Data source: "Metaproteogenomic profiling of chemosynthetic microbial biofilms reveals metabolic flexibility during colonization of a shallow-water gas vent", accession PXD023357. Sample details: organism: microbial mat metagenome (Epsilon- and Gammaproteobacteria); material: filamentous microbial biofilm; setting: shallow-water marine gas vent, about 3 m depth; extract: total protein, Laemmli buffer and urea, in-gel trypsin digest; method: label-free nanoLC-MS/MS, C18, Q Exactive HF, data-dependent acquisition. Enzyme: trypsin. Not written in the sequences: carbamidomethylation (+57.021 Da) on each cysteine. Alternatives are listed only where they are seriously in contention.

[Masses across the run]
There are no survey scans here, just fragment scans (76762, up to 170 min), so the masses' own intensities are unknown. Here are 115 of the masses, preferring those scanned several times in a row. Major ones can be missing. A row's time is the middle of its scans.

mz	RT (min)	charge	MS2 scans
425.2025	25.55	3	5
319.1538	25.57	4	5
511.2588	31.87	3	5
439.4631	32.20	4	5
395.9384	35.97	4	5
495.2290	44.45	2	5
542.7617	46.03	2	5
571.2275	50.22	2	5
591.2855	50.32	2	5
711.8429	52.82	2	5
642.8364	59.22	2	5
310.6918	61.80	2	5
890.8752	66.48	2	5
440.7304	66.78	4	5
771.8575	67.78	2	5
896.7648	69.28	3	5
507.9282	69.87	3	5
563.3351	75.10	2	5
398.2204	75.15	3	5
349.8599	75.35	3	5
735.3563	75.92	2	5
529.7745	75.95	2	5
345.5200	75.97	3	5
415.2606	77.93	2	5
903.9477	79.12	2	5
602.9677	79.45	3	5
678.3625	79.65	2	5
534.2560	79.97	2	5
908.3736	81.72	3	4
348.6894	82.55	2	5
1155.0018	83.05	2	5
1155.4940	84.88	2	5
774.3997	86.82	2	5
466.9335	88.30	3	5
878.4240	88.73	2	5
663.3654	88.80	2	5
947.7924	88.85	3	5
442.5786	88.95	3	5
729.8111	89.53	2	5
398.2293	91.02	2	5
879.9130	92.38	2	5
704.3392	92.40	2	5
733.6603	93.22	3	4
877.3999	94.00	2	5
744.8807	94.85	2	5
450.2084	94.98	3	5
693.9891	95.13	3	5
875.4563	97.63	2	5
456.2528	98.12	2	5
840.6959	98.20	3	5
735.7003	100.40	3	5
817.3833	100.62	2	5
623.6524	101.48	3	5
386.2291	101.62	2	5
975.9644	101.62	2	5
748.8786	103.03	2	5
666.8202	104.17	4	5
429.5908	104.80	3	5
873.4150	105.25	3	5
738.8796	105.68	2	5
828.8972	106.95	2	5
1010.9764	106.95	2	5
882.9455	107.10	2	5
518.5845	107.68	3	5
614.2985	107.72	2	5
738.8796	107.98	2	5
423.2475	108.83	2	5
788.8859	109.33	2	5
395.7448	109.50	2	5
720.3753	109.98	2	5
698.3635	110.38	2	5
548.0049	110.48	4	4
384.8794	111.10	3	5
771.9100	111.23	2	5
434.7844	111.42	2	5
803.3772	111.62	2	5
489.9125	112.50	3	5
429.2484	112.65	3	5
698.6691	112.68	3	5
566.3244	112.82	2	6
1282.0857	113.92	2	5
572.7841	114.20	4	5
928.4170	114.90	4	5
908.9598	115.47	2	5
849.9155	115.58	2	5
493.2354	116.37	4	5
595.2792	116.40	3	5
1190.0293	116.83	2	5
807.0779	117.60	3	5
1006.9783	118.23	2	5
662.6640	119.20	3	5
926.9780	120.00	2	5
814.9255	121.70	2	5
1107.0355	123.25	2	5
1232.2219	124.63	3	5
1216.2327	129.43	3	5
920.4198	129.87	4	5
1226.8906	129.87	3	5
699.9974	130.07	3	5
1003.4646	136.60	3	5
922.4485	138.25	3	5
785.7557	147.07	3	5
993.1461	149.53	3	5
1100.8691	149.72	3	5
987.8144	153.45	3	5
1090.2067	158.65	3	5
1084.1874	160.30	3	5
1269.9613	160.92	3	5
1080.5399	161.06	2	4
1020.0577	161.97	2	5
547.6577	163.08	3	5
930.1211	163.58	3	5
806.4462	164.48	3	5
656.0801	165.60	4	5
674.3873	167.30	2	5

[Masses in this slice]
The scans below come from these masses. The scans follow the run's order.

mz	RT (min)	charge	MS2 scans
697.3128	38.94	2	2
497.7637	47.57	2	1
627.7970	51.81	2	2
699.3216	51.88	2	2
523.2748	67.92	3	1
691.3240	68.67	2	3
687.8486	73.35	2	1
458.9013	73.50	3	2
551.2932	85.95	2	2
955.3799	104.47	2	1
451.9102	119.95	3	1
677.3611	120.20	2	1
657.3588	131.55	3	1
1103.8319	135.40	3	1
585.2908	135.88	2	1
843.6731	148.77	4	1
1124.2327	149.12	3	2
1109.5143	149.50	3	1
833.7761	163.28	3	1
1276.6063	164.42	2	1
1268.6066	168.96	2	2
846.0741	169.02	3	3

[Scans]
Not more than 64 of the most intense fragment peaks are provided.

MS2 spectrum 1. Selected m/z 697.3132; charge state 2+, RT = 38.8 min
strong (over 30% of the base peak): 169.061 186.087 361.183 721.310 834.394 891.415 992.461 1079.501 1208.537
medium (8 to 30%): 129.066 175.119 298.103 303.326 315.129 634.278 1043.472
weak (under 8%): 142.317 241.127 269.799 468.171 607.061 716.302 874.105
Ion assignments: 721.310: y7; 891.415: y9; 186.087: b2; 361.183: y3; 1079.501: y11; 992.461: y10; 1208.537: y12; 169.061: b2-NH3; 834.394: y8; 634.278: y6; 315.129: b3; 175.119: y1; 298.103: b3-NH3
Suggested sequence: GQESTGISSADGER (near certain, 99%)

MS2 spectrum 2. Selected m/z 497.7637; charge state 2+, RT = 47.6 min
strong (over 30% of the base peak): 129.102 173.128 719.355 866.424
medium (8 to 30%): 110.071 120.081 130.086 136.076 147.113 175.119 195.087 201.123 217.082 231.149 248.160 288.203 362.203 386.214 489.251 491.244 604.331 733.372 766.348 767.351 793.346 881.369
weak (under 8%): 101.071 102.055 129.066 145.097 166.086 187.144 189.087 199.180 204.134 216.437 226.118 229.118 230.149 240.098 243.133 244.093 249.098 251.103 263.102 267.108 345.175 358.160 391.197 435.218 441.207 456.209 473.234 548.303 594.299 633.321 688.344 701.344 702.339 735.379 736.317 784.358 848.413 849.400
Ion assignments: 129.102: y1-H2O; 866.424: y7; 719.355: y6; 147.113: y1; 130.086: y1-NH3; 248.160: y2; 120.081: immonium F; 362.203: y3; 604.331: y5; 489.251: p-NH3(2+); 491.244: y4; 345.175: y3-NH3; 391.197: b3; 473.234: y4-H2O; 230.149: y2-H2O; 848.413: b7; 701.344: y6-H2O; 102.055: immonium E; 849.400: y7-NH3; 358.160: internal DLE; 633.321: b5
Suggested sequence: KFDLENTK (near certain, 99%)

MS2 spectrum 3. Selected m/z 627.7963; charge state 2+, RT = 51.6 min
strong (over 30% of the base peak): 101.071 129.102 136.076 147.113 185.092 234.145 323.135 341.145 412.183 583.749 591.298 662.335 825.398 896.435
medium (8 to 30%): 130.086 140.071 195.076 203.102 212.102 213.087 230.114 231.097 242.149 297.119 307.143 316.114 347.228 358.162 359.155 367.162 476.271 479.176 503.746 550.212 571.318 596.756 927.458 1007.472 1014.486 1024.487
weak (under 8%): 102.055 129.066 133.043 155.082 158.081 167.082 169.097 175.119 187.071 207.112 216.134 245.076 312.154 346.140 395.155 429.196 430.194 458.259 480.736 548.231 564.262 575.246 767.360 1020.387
Ion assignments: 825.398: y7; 662.335: y6; 896.435: y8; 341.145: b3-H2O; 234.145: y2; 412.183: b4-H2O; 136.076: immonium Y; 129.102: y1-H2O; 591.298: y5; 101.071: immonium Q; 147.113: y1; 503.746: y9-H2O(2+); 347.228: y3; 213.087: b2-H2O; 230.114: internal TQ; 1007.472: y9-NH3; 316.114: internal ADE; 479.176: internal YADE; 476.271: y4; 212.102: internal TQ-H2O; 1024.487: y9; 130.086: y1-NH3; 203.102: a2; 359.155: b3; 358.162: internal DEI; 231.097: b2; 245.076: internal DE; 429.196: internal ADEI; 575.246: b5-H2O; 187.071: internal AD; 216.134: y2-H2O; 102.055: a1; 430.194: b4; 458.259: y4-H2O
Suggested sequence: ETQAYADEISK (near certain, 99%)

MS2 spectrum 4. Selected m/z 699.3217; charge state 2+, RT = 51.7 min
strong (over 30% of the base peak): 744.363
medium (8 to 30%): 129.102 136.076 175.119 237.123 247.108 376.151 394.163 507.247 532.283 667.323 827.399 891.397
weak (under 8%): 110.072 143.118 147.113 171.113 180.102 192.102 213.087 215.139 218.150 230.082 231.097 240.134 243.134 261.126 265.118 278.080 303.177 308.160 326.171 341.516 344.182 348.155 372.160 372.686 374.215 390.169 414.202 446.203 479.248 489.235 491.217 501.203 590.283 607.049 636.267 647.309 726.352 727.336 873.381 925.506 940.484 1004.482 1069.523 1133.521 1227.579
Ion assignments: 744.363: y7; 532.283: y5; 891.397: y8; 376.151: b3-H2O; 247.108: b2-H2O; 136.076: immonium Y; 827.399: y8-CH4SO; 667.323: p-CH4SO(2+); 237.123: a2; 394.163: b3; 507.247: b4; 175.119: y1; 1004.482: y9; 265.118: b2; 372.160: internal ELM[Oxidation]-H2O; 446.203: y8(2+); 1069.523: y10-CH4SO; 940.484: y9-CH4SO; 231.097: internal TE; 261.126: internal LM[Oxidation]; 390.169: internal ELM[Oxidation]; 414.202: y8-CH4SO(2+); 491.217: internal TELM[Oxidation]; 590.283: b5-CH4SO; 636.267: b5-H2O; 372.686: y7(2+); 647.309: y6; 374.215: y3; 243.134: internal EL; 479.248: a4; 326.171: internal TEL-H2O; 489.235: b4-H2O; 727.336: y7-NH3; 1133.521: y10; 303.177: y2; 873.381: y8-H2O; 726.352: y7-H2O; 215.139: internal EL-CO; 344.182: internal TEL; 213.087: internal PD
Suggested sequence: YTELM[Oxidation]PDGTAQR (near certain, 99%)

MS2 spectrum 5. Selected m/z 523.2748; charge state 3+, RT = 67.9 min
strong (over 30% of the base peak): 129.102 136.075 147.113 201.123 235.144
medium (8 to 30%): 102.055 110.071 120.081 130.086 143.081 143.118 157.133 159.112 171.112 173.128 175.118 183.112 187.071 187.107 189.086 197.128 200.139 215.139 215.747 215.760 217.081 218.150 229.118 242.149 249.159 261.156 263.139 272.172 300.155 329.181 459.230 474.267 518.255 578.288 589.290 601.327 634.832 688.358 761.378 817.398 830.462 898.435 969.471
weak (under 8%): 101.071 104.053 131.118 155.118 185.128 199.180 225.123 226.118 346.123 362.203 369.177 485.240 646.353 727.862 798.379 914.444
Ion assignments: 129.102: y1-H2O; 147.113: y1; 110.071: immonium H; 130.086: y1-NH3; 171.112: b2; 761.378: y7; 261.156: y2; 329.181: internal NLT; 634.832: y12(2+); 969.471: y9; 143.118: a2; 578.288: y11(2+); 300.155: b3; 898.435: y8; 102.055: immonium E; 485.240: y9(2+); 362.203: y3; 646.353: y6; 727.862: y14(2+)
Suggested sequence: LGEISVAHN[Deamidated]GNLTNK (near certain, 98%)

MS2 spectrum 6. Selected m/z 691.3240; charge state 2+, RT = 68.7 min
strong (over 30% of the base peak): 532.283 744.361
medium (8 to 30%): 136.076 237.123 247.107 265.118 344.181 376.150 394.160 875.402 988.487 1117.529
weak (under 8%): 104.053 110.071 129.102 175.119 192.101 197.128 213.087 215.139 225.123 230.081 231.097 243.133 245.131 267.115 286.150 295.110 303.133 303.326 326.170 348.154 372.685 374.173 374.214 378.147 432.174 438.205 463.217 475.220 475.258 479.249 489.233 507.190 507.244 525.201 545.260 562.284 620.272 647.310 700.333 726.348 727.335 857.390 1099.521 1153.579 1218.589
Relative to scan 4, this peptide measures about 16.00 Da lighter. Shared peaks include that scan's b3, b4, y1, y3, y5, y6, y7 and y7(2+). Moved by the same mass, divided by the ion's charge: that scan's y8 to 875.402, y8(2+) to 438.205, y9 to 988.487, y10 to 1117.529.
Ion assignments: 744.361: y7; 532.283: y5; 875.402: y8; 376.150: b3-H2O; 247.107: b2-H2O; 394.160: b3; 988.487: y9; 136.076: immonium Y; 237.123: a2; 1117.529: y10; 344.181: internal TEL; 265.118: b2; 507.244: b4; 243.133: internal EL; 231.097: internal TE; 175.119: y1; 647.310: y6; 372.685: y7(2+); 479.249: a4; 215.139: internal EL-CO; 727.335: y7-NH3; 489.233: b4-H2O; 213.087: internal PD; 726.348: y7-H2O; 1099.521: y10-H2O; 326.170: internal TEL-H2O; 438.205: y8(2+); 104.053: immonium M; 245.131: internal LM; 374.173: internal ELM; 475.220: internal TELM; 286.150: y2-NH3; 620.272: b5-H2O; 225.123: internal EL-H2O; 857.390: y8-H2O; 374.214: y3; 475.258: y4
Suggested sequence: YTELMPDGTAQR (near certain, 99%)

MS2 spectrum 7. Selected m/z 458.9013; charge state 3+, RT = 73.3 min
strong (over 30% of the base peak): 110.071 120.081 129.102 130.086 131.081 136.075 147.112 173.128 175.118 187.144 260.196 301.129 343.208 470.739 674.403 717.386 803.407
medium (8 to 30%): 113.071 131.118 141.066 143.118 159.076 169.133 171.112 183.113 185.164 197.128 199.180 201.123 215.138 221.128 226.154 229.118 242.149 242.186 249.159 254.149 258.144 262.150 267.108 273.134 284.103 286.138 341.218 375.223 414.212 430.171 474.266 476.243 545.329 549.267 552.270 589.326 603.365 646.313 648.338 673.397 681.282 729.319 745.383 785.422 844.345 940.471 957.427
Ion assignments: 129.102: y1-H2O; 260.196: y2; 147.112: y1; 136.075: immonium Y; 110.071: immonium H; 470.739: y8(2+); 803.407: y7; 130.086: y1-NH3; 131.081: a2; 159.076: b2; 552.270: y9(2+); 940.471: y8; 545.329: y5; 414.212: internal IYH; 286.138: internal GID; 430.171: internal YHE; 242.186: y2-H2O; 254.149: b3-H2O; 375.223: y3; 141.066: b2-H2O
Suggested sequence: GTIYHED[Methyl]GIDIK (toss-up, 60%); alternatively GTIYHE[Methyl]DGIDIK (long shot, 30%)

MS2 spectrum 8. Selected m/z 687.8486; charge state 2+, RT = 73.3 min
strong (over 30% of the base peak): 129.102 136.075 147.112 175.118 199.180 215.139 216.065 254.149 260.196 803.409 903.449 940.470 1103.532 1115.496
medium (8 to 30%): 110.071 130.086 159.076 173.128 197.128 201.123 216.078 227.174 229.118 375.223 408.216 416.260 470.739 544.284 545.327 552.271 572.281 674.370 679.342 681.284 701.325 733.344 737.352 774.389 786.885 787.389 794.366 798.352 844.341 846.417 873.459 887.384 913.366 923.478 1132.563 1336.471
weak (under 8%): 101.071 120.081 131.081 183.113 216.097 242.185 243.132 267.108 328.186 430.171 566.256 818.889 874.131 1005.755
Ion assignments: no assignments
Suggested sequence: none found

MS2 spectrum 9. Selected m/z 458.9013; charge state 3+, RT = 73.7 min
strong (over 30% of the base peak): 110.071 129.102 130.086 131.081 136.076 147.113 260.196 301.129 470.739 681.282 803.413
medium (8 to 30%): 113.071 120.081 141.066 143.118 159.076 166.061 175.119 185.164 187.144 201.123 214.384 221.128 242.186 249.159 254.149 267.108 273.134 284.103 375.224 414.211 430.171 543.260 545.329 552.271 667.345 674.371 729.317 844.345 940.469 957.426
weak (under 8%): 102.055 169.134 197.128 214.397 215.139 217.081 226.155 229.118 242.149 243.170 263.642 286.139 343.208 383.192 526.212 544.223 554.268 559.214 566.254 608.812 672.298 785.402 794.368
Ion assignments: no assignments
Suggested sequence: unidentified

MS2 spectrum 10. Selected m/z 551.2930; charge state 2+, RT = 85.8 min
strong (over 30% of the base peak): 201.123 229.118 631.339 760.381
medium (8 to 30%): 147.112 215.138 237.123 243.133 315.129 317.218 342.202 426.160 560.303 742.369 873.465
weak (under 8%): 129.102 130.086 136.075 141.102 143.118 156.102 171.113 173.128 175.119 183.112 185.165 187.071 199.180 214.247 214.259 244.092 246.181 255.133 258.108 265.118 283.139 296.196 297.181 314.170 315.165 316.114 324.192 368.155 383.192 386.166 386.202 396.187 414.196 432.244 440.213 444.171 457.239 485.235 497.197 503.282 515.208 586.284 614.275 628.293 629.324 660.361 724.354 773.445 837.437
Ion assignments: 201.123: a2; 760.381: y8; 229.118: b2; 631.339: y7; 560.303: y6; 873.465: y9; 742.369: y8-H2O; 243.133: internal IE; 317.218: y3; 215.138: internal IE-CO; 315.129: internal AGAD; 147.112: y1; 342.202: b3; 246.181: y2; 432.244: y4; 129.102: y1-H2O; 130.086: y1-NH3; 244.092: internal GAD; 503.282: y5; 314.170: internal IEA; 324.192: b3-H2O; 258.108: internal EAG; 171.113: internal AV; 187.071: internal AD; 143.118: internal AV-CO
Suggested sequence: DLIEAGADAVK (near certain, 99%)

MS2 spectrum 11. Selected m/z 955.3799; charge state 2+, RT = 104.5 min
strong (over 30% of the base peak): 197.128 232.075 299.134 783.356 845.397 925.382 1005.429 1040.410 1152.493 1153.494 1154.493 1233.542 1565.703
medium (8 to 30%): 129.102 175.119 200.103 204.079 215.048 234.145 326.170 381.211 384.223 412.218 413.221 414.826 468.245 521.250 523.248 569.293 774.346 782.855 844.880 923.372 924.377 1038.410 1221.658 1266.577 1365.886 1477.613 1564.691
Ion assignments: 1005.429: y8; 1233.542: y10; 232.075: b2; 845.397: y7; 569.293: y5; 468.245: y4; 234.145: y2; 1477.613: y12; 129.102: y1-H2O; 204.079: a2; 381.211: y3
Suggested sequence: ACAEDEDICFETSFSK via the M+1 peak (very likely, 90%)

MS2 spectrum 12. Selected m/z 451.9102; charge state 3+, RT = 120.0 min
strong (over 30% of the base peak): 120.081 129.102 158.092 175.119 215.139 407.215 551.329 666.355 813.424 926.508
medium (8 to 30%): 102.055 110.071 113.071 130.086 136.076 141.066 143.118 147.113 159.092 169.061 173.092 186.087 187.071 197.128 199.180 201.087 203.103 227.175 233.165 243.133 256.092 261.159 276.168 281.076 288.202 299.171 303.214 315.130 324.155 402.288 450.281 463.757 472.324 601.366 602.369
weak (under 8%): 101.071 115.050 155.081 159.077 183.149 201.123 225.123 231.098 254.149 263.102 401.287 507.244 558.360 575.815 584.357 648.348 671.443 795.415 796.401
Ion assignments: 813.424: y6; 120.081: immonium F; 551.329: y4; 666.355: y5; 158.092: a2; 129.102: y1-H2O; 215.139: internal EI-CO; 926.508: y7; 407.215: y6(2+); 186.087: b2; 199.180: internal II-CO; 463.757: y7(2+); 243.133: internal EI; 233.165: internal IF-CO; 169.061: b2-NH3; 102.055: immonium E; 201.087: internal AE; 450.281: y3; 173.092: internal AE-CO; 147.113: y1; 276.168: y4(2+); 261.159: internal IF; 303.214: y2; 315.130: b3; 227.175: internal II; 130.086: y1-NH3; 795.415: y6-H2O; 225.123: internal EI-H2O; 263.102: internal FD; 796.401: y6-NH3; 575.815: y9-H2O(2+); 648.348: y5-H2O
Suggested sequence: NAEIIFDTFRK (near certain, 99%)

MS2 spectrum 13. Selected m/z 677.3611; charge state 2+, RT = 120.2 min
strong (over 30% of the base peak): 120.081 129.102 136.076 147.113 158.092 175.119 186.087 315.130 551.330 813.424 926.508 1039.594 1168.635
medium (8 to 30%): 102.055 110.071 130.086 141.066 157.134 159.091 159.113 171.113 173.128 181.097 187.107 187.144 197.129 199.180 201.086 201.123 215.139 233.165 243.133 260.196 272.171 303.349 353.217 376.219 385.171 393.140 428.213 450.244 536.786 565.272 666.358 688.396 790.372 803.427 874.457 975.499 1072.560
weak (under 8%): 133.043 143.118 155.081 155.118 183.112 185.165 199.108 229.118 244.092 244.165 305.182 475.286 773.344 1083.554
The same neutral mass as scan 12, at another charge and at about the same time. Shared peaks include that scan's b2, b3, y1, y4, y5, y6 and y7.
Ion assignments: 926.508: y7; 813.424: y6; 186.087: b2; 315.130: b3; 120.081: immonium F; 129.102: y1-H2O; 1039.594: y8; 147.113: y1; 551.330: y4; 158.092: a2; 1168.635: y9; 215.139: internal EI-CO; 428.213: b4; 666.358: y5; 130.086: y1-NH3; 243.133: internal EI; 102.055: immonium E; 201.086: internal AE
Suggested sequence: NAEIIFDTFRK (near certain, 99%)

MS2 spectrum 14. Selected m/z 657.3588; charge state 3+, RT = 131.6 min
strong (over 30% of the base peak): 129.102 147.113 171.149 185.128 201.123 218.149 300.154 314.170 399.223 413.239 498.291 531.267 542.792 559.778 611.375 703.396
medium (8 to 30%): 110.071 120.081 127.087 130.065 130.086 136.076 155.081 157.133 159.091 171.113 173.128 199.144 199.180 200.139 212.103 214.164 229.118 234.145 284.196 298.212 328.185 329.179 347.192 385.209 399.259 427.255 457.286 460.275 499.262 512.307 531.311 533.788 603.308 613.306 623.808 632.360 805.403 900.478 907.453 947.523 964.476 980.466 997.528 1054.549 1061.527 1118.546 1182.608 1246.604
Ion assignments: 531.267: y11(2+); 171.149: a2; 559.778: y12(2+); 314.170: b3; 300.154: internal DIA; 129.102: y1-H2O; 218.149: y2; 498.291: b5; 399.223: internal VDIA; 611.375: b6; 147.113: y1; 413.239: internal DIAI; 201.123: y2-NH3; 185.128: internal IA; 703.396: y7; 964.476: y10; 1061.527: y11; 199.144: b2; 347.192: y3; 1118.546: y12; 157.133: internal IA-CO; 997.528: y11-CH4SO; 907.453: y9; 632.360: y6; 229.118: internal DI; 130.086: y1-NH3; 531.311: y5; 427.255: b4; 329.179: y3-H2O; 1246.604: y14; 212.103: internal GPG; 171.113: internal IG; 155.081: internal GP; 1182.608: y14-CH4SO; 623.808: y14(2+); 900.478: y10-CH4SO; 385.209: internal AIEA; 298.212: internal IAI; 127.087: internal GP-CO; 1054.549: y12-CH4SO; 399.259: a4; 460.275: y4; 284.196: internal IIG; 200.139: y2-H2O; 328.185: internal VDI
Suggested sequence: VVDIAIIGAGPGGM[Oxidation]ATAIEAK (near certain, 99%)

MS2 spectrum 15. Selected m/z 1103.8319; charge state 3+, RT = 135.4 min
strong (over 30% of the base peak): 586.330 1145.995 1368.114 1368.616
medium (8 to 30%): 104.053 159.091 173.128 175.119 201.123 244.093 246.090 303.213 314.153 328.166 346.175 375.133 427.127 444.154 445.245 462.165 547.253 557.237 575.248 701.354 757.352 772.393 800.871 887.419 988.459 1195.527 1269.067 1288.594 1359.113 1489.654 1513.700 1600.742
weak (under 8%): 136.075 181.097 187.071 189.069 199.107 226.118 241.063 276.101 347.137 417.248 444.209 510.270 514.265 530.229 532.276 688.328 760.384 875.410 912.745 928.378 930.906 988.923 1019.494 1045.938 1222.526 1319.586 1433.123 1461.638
Ion assignments: no assignments
Suggested sequence: not identified

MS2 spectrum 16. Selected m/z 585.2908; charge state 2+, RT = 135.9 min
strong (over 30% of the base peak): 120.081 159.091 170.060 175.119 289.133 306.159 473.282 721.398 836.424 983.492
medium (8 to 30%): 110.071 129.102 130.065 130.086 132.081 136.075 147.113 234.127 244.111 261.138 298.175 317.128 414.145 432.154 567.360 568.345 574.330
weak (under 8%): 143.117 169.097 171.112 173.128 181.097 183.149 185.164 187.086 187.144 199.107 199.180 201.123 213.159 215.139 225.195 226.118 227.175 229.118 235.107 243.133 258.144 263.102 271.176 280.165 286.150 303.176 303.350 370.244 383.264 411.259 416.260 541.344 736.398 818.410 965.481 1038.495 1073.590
Ion assignments: 836.424: y7; 159.091: immonium W; 721.398: y6; 983.492: y8; 175.119: y1; 120.081: immonium F; 306.159: a2; 473.282: y4; 574.330: y5; 286.150: y2-NH3; 303.176: y2; 263.102: internal FD; 171.112: internal GL; 416.260: y3; 965.481: y8-H2O; 235.107: internal FD-CO; 818.410: y7-H2O; 143.117: internal GL-CO
Suggested sequence: WFDFTGLQR (near certain, 99%)

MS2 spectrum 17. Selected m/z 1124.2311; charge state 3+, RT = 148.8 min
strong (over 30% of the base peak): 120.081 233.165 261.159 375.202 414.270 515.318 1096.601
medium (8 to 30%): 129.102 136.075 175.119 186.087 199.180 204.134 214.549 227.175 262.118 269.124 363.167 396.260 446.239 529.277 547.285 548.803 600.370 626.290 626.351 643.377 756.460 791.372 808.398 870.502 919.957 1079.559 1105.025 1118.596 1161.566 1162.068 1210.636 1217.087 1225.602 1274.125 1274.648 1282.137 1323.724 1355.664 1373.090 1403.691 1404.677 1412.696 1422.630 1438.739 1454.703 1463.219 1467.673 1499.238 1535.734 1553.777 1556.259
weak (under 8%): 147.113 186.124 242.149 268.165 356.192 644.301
Ion assignments: 414.270: y4; 1096.601: y10; 233.165: a2; 375.202: b3; 515.318: y5; 261.159: b2; 120.081: immonium F; 1162.068: y20(2+)+i; 1463.219: y25(2+); 1217.087: y21-NH3(2+); 643.377: y6; 1105.025: y19(2+); 204.134: y2; 870.502: y8; 1282.137: y22(2+); 262.118: internal FN; 1412.696: y24(2+); 1225.602: y21(2+); 129.102: y1-H2O; 1355.664: y23(2+); 1161.566: y20(2+); 446.239: b4; 1210.636: y11; 1438.739: y13; 1323.724: y12; 186.087: internal NA; 626.351: y6-NH3; 1403.691: y24-H2O(2+); 548.803: y10(2+); 529.277: b5-H2O; 396.260: y4-H2O; 1454.703: y25-NH3(2+); 808.398: b7; 547.285: b5; 1553.777: y14; 791.372: b7-NH3; 756.460: y7; 363.167: internal TNF; 268.165: internal PLG; 356.192: internal QLN; 242.149: internal LQ; 186.124: y2-H2O; 644.301: b6-NH3; 147.113: y1
Suggested sequence: LFNATNFLQLNQEHFDDLNPENIQTPLGK (near certain, 99%)

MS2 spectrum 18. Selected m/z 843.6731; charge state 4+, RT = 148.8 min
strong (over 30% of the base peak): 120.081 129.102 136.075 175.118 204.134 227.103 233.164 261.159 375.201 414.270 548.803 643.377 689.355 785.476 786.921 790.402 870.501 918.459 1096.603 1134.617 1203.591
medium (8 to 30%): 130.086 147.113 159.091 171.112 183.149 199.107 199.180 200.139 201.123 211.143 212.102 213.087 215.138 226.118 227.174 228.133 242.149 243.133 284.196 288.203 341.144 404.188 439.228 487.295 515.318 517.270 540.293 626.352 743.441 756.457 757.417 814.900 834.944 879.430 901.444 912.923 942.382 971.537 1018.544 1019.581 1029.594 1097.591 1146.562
Ion assignments: 120.081: immonium F; 414.270: y4; 548.803: y10(2+); 870.501: y8; 233.164: a2; 261.159: b2; 129.102: y1-H2O; 643.377: y6; 375.201: b3; 1096.603: y10; 204.134: y2; 147.113: y1; 341.144: internal NPE; 515.318: y5; 540.293: y10-NH3(2+); 756.457: y7; 626.352: y6-NH3; 130.086: y1-NH3
Suggested sequence: LFNATNFLQLNQEHFDDLNPENIQTPLGK via the M+1 peak (very likely, 85%)

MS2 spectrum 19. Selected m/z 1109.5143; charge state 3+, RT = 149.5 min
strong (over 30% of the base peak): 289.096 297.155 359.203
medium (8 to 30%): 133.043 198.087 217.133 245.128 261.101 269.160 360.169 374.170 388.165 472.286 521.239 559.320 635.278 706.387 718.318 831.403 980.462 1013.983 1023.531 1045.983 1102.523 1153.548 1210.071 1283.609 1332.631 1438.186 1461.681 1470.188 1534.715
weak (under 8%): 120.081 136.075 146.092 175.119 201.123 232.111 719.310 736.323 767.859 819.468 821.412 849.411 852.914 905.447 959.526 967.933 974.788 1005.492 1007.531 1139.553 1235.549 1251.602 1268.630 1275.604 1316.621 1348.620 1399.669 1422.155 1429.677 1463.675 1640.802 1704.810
Ion assignments: 289.096: b3; 359.203: y3; 374.170: internal PFE; 133.043: immonium C(cam); 1045.983: y20(2+); 1470.188: y27(2+); 245.128: y2-NH3; 559.320: y5; 1438.186: y27-CH4SO(2+); 261.101: a3; 360.169: a4; 1013.983: y20-CH4SO(2+); 1023.531: y9; 521.239: internal PFEF; 1461.681: y27-NH3(2+); 388.165: b4; 1283.609: y24(2+); 706.387: y6; 1210.071: y23(2+); 1332.631: y12; 472.286: y4; 1102.523: y21(2+); 635.278: internal PFEFN; 1534.715: y14; 175.119: y1; 852.914: y16(2+); 1463.675: y13; 1704.810: y16; 1399.669: y13-CH4SO; 1275.604: y11; 967.933: y18(2+); 120.081: immonium F; 1251.602: y24-CH4SO(2+); 767.859: y14(2+); 1268.630: y12-CH4SO; 959.526: y9-CH4SO; 819.468: y7; 201.123: internal SL
Suggested sequence: AGCVPFEFNTIGVDDGIAMGHDGM[Oxidation]LFSLPSR (very likely, 95%)

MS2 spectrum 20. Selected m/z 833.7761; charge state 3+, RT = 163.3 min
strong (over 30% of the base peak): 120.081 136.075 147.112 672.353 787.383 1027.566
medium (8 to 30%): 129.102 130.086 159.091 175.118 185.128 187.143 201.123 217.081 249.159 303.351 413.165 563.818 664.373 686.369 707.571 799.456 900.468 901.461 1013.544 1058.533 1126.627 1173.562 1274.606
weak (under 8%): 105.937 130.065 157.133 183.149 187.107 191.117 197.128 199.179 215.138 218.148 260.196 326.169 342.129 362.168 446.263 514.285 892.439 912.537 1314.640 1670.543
Ion assignments: 672.353: y6; 1027.566: b9; 787.383: y7; 147.112: y1; 1126.627: b10; 129.102: y1-H2O; 1274.606: y12; 217.081: b2; 1173.562: y11; 686.369: b6; 1058.533: y10; 413.165: internal PEDA; 185.128: internal AI; 799.456: b7; 900.468: y8; 201.123: internal VT; 130.086: y1-NH3; 187.143: internal TL-CO; 563.818: b10(2+); 514.285: b9(2+); 157.133: internal AI-CO; 342.129: internal DPE; 215.138: internal TL; 912.537: b8; 260.196: y2; 446.263: y4; 326.169: internal LDP; 197.128: internal TL-H2O
Suggested sequence: TDLDKLILN[Deamidated]VVTDGTLDPEDAIK (very likely, 90%)

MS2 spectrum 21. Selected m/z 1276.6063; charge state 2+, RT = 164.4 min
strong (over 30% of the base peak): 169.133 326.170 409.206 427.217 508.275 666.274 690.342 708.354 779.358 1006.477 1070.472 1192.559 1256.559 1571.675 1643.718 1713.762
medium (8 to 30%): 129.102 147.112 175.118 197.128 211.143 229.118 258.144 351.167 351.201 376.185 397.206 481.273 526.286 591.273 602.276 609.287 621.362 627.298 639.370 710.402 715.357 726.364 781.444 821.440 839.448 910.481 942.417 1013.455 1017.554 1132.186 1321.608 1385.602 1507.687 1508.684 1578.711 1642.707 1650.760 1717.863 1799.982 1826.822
Ion assignments: 326.170: internal PVE; 666.274: y6; 1256.559: y11; 1070.472: y10; 427.217: internal PVET; 1192.559: y11-CH4SO; 1571.675: y13; 1006.477: y10-CH4SO; 779.358: y7; 708.354: b7-H2O; 1643.718: y14+i; 1713.762: y15; 351.167: y3; 1508.684: y13-CH4SO+i; 1507.687: y13-CH4SO; 1642.707: y14; 639.370: internal PVETVL; 942.417: y8; 1385.602: y12; 526.286: internal PVETV; 839.448: b8; 715.357: y7-CH4SO; 609.287: b6-H2O; 602.276: y6-CH4SO; 627.298: b6; 1578.711: y14-CH4SO; 1826.822: y16; 1013.455: y9; 821.440: b8-H2O; 147.112: y1; 1321.608: y12-CH4SO; 129.102: y1-H2O; 726.364: b7; 910.481: b9; 397.206: b4
Suggested sequence: EAPVETVLAAWEWGAYLGEEGM[Oxidation]K (near certain, 99%)

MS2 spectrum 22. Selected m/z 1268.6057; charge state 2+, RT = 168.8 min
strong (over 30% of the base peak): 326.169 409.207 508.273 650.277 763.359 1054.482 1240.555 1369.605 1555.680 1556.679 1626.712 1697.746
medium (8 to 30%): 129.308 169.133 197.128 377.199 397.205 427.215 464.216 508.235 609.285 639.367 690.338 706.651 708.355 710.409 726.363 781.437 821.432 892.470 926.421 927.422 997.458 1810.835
Relative to scan 21, this peptide measures about 16.00 Da lighter. Shared peaks include scan 21's b4 and b7. Moved by the same mass: that scan's y6 to 650.277, y7 to 763.359, y8 to 926.421, y9 to 997.458, y10 to 1054.482.
Ion assignments: 326.169: internal PVE; 1054.482: y10; 1556.679: y13+i; 650.277: y6; 1240.555: y11; 1555.680: y13; 1626.712: y14; 763.359: y7; 1369.605: y12; 1697.746: y15; 726.363: b7; 927.422: y8+i; 197.128: internal PV; 1810.835: y16; 708.355: b7-H2O; 926.421: y8; 609.285: b6-H2O; 169.133: internal PV-CO; 427.215: internal PVET; 821.432: b8-H2O; 464.216: y4; 397.205: b4; 997.458: y9; 892.470: b9-H2O; 639.367: internal PVETVL; 508.235: b5-H2O
Suggested sequence: EAPVETVLAAWEWGAYLGEEGMK (near certain, 99%)

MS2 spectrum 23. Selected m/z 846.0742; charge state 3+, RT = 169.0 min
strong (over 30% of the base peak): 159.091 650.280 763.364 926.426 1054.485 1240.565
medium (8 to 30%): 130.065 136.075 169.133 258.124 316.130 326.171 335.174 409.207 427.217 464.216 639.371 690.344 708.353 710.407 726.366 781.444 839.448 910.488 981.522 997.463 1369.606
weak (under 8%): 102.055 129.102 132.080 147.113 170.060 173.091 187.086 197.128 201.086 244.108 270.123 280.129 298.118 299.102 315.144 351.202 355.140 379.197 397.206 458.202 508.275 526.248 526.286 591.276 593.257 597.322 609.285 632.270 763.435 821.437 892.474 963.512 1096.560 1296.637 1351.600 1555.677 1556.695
The same neutral mass as scan 22, at another charge and at about the same time. The peaks in common include that scan's y6, y7, y8, y9, y10, y11, y12 and y13.
Ion assignments: 159.091: immonium W; 650.280: y6; 1054.485: y10; 763.364: y7; 926.426: y8; 1240.565: y11; 997.463: y9; 136.075: immonium Y; 326.171: internal PVE; 335.174: y3; 464.216: y4; 708.353: b7-H2O; 1369.606: y12; 169.133: internal PV-CO; 981.522: b10; 910.488: b9; 316.130: internal WE; 427.217: internal PVET; 639.371: internal PVETVL; 839.448: b8; 258.124: internal AW; 726.366: b7; 526.286: internal PVETV; 147.113: y1; 197.128: internal PV; 963.512: b10-H2O; 244.108: internal WG; 821.437: b8-H2O; 173.091: a2; 201.086: b2; 609.285: b6-H2O; 593.257: y5; 892.474: b9-H2O; 280.129: b3-H2O; 379.197: b4-H2O; 315.144: internal WGA; 298.118: internal WE-H2O; 1351.600: y12-H2O; 397.206: b4; 129.102: y1-H2O; 458.202: internal AAWE; 632.270: y6-H2O; 1555.677: y13; 102.055: a1; 1296.637: b12; 526.248: b5
Suggested sequence: EAPVETVLAAWEWGAYLGEEGMK (near certain, 99%)

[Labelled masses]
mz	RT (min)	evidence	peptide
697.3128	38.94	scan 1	GQESTGISSADGER
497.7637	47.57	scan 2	KFDLENTK
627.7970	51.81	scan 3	ETQAYADEISK
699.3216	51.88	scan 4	YTELM[Oxidation]PDGTAQR
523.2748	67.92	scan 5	LGEISVAHN[Deamidated]GNLTNK
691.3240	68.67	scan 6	YTELMPDGTAQR
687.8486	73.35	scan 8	unknown
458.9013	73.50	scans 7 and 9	GTIYHED[Methyl]GIDIK (site uncertain)
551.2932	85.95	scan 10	DLIEAGADAVK
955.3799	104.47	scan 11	ACAEDEDICFETSFSK via the M+1 peak
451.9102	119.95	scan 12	NAEIIFDTFRK
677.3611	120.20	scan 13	NAEIIFDTFRK
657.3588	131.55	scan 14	VVDIAIIGAGPGGM[Oxidation]ATAIEAK
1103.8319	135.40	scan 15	unknown
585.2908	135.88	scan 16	WFDFTGLQR
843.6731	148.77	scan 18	LFNATNFLQLNQEHFDDLNPENIQTPLGK via the M+1 peak
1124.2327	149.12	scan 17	LFNATNFLQLNQEHFDDLNPENIQTPLGK
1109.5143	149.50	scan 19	AGCVPFEFNTIGVDDGIAMGHDGM[Oxidation]LFSLPSR
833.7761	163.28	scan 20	TDLDKLILN[Deamidated]VVTDGTLDPEDAIK
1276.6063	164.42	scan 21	EAPVETVLAAWEWGAYLGEEGM[Oxidation]K
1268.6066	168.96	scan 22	EAPVETVLAAWEWGAYLGEEGMK
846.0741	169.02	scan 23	EAPVETVLAAWEWGAYLGEEGMK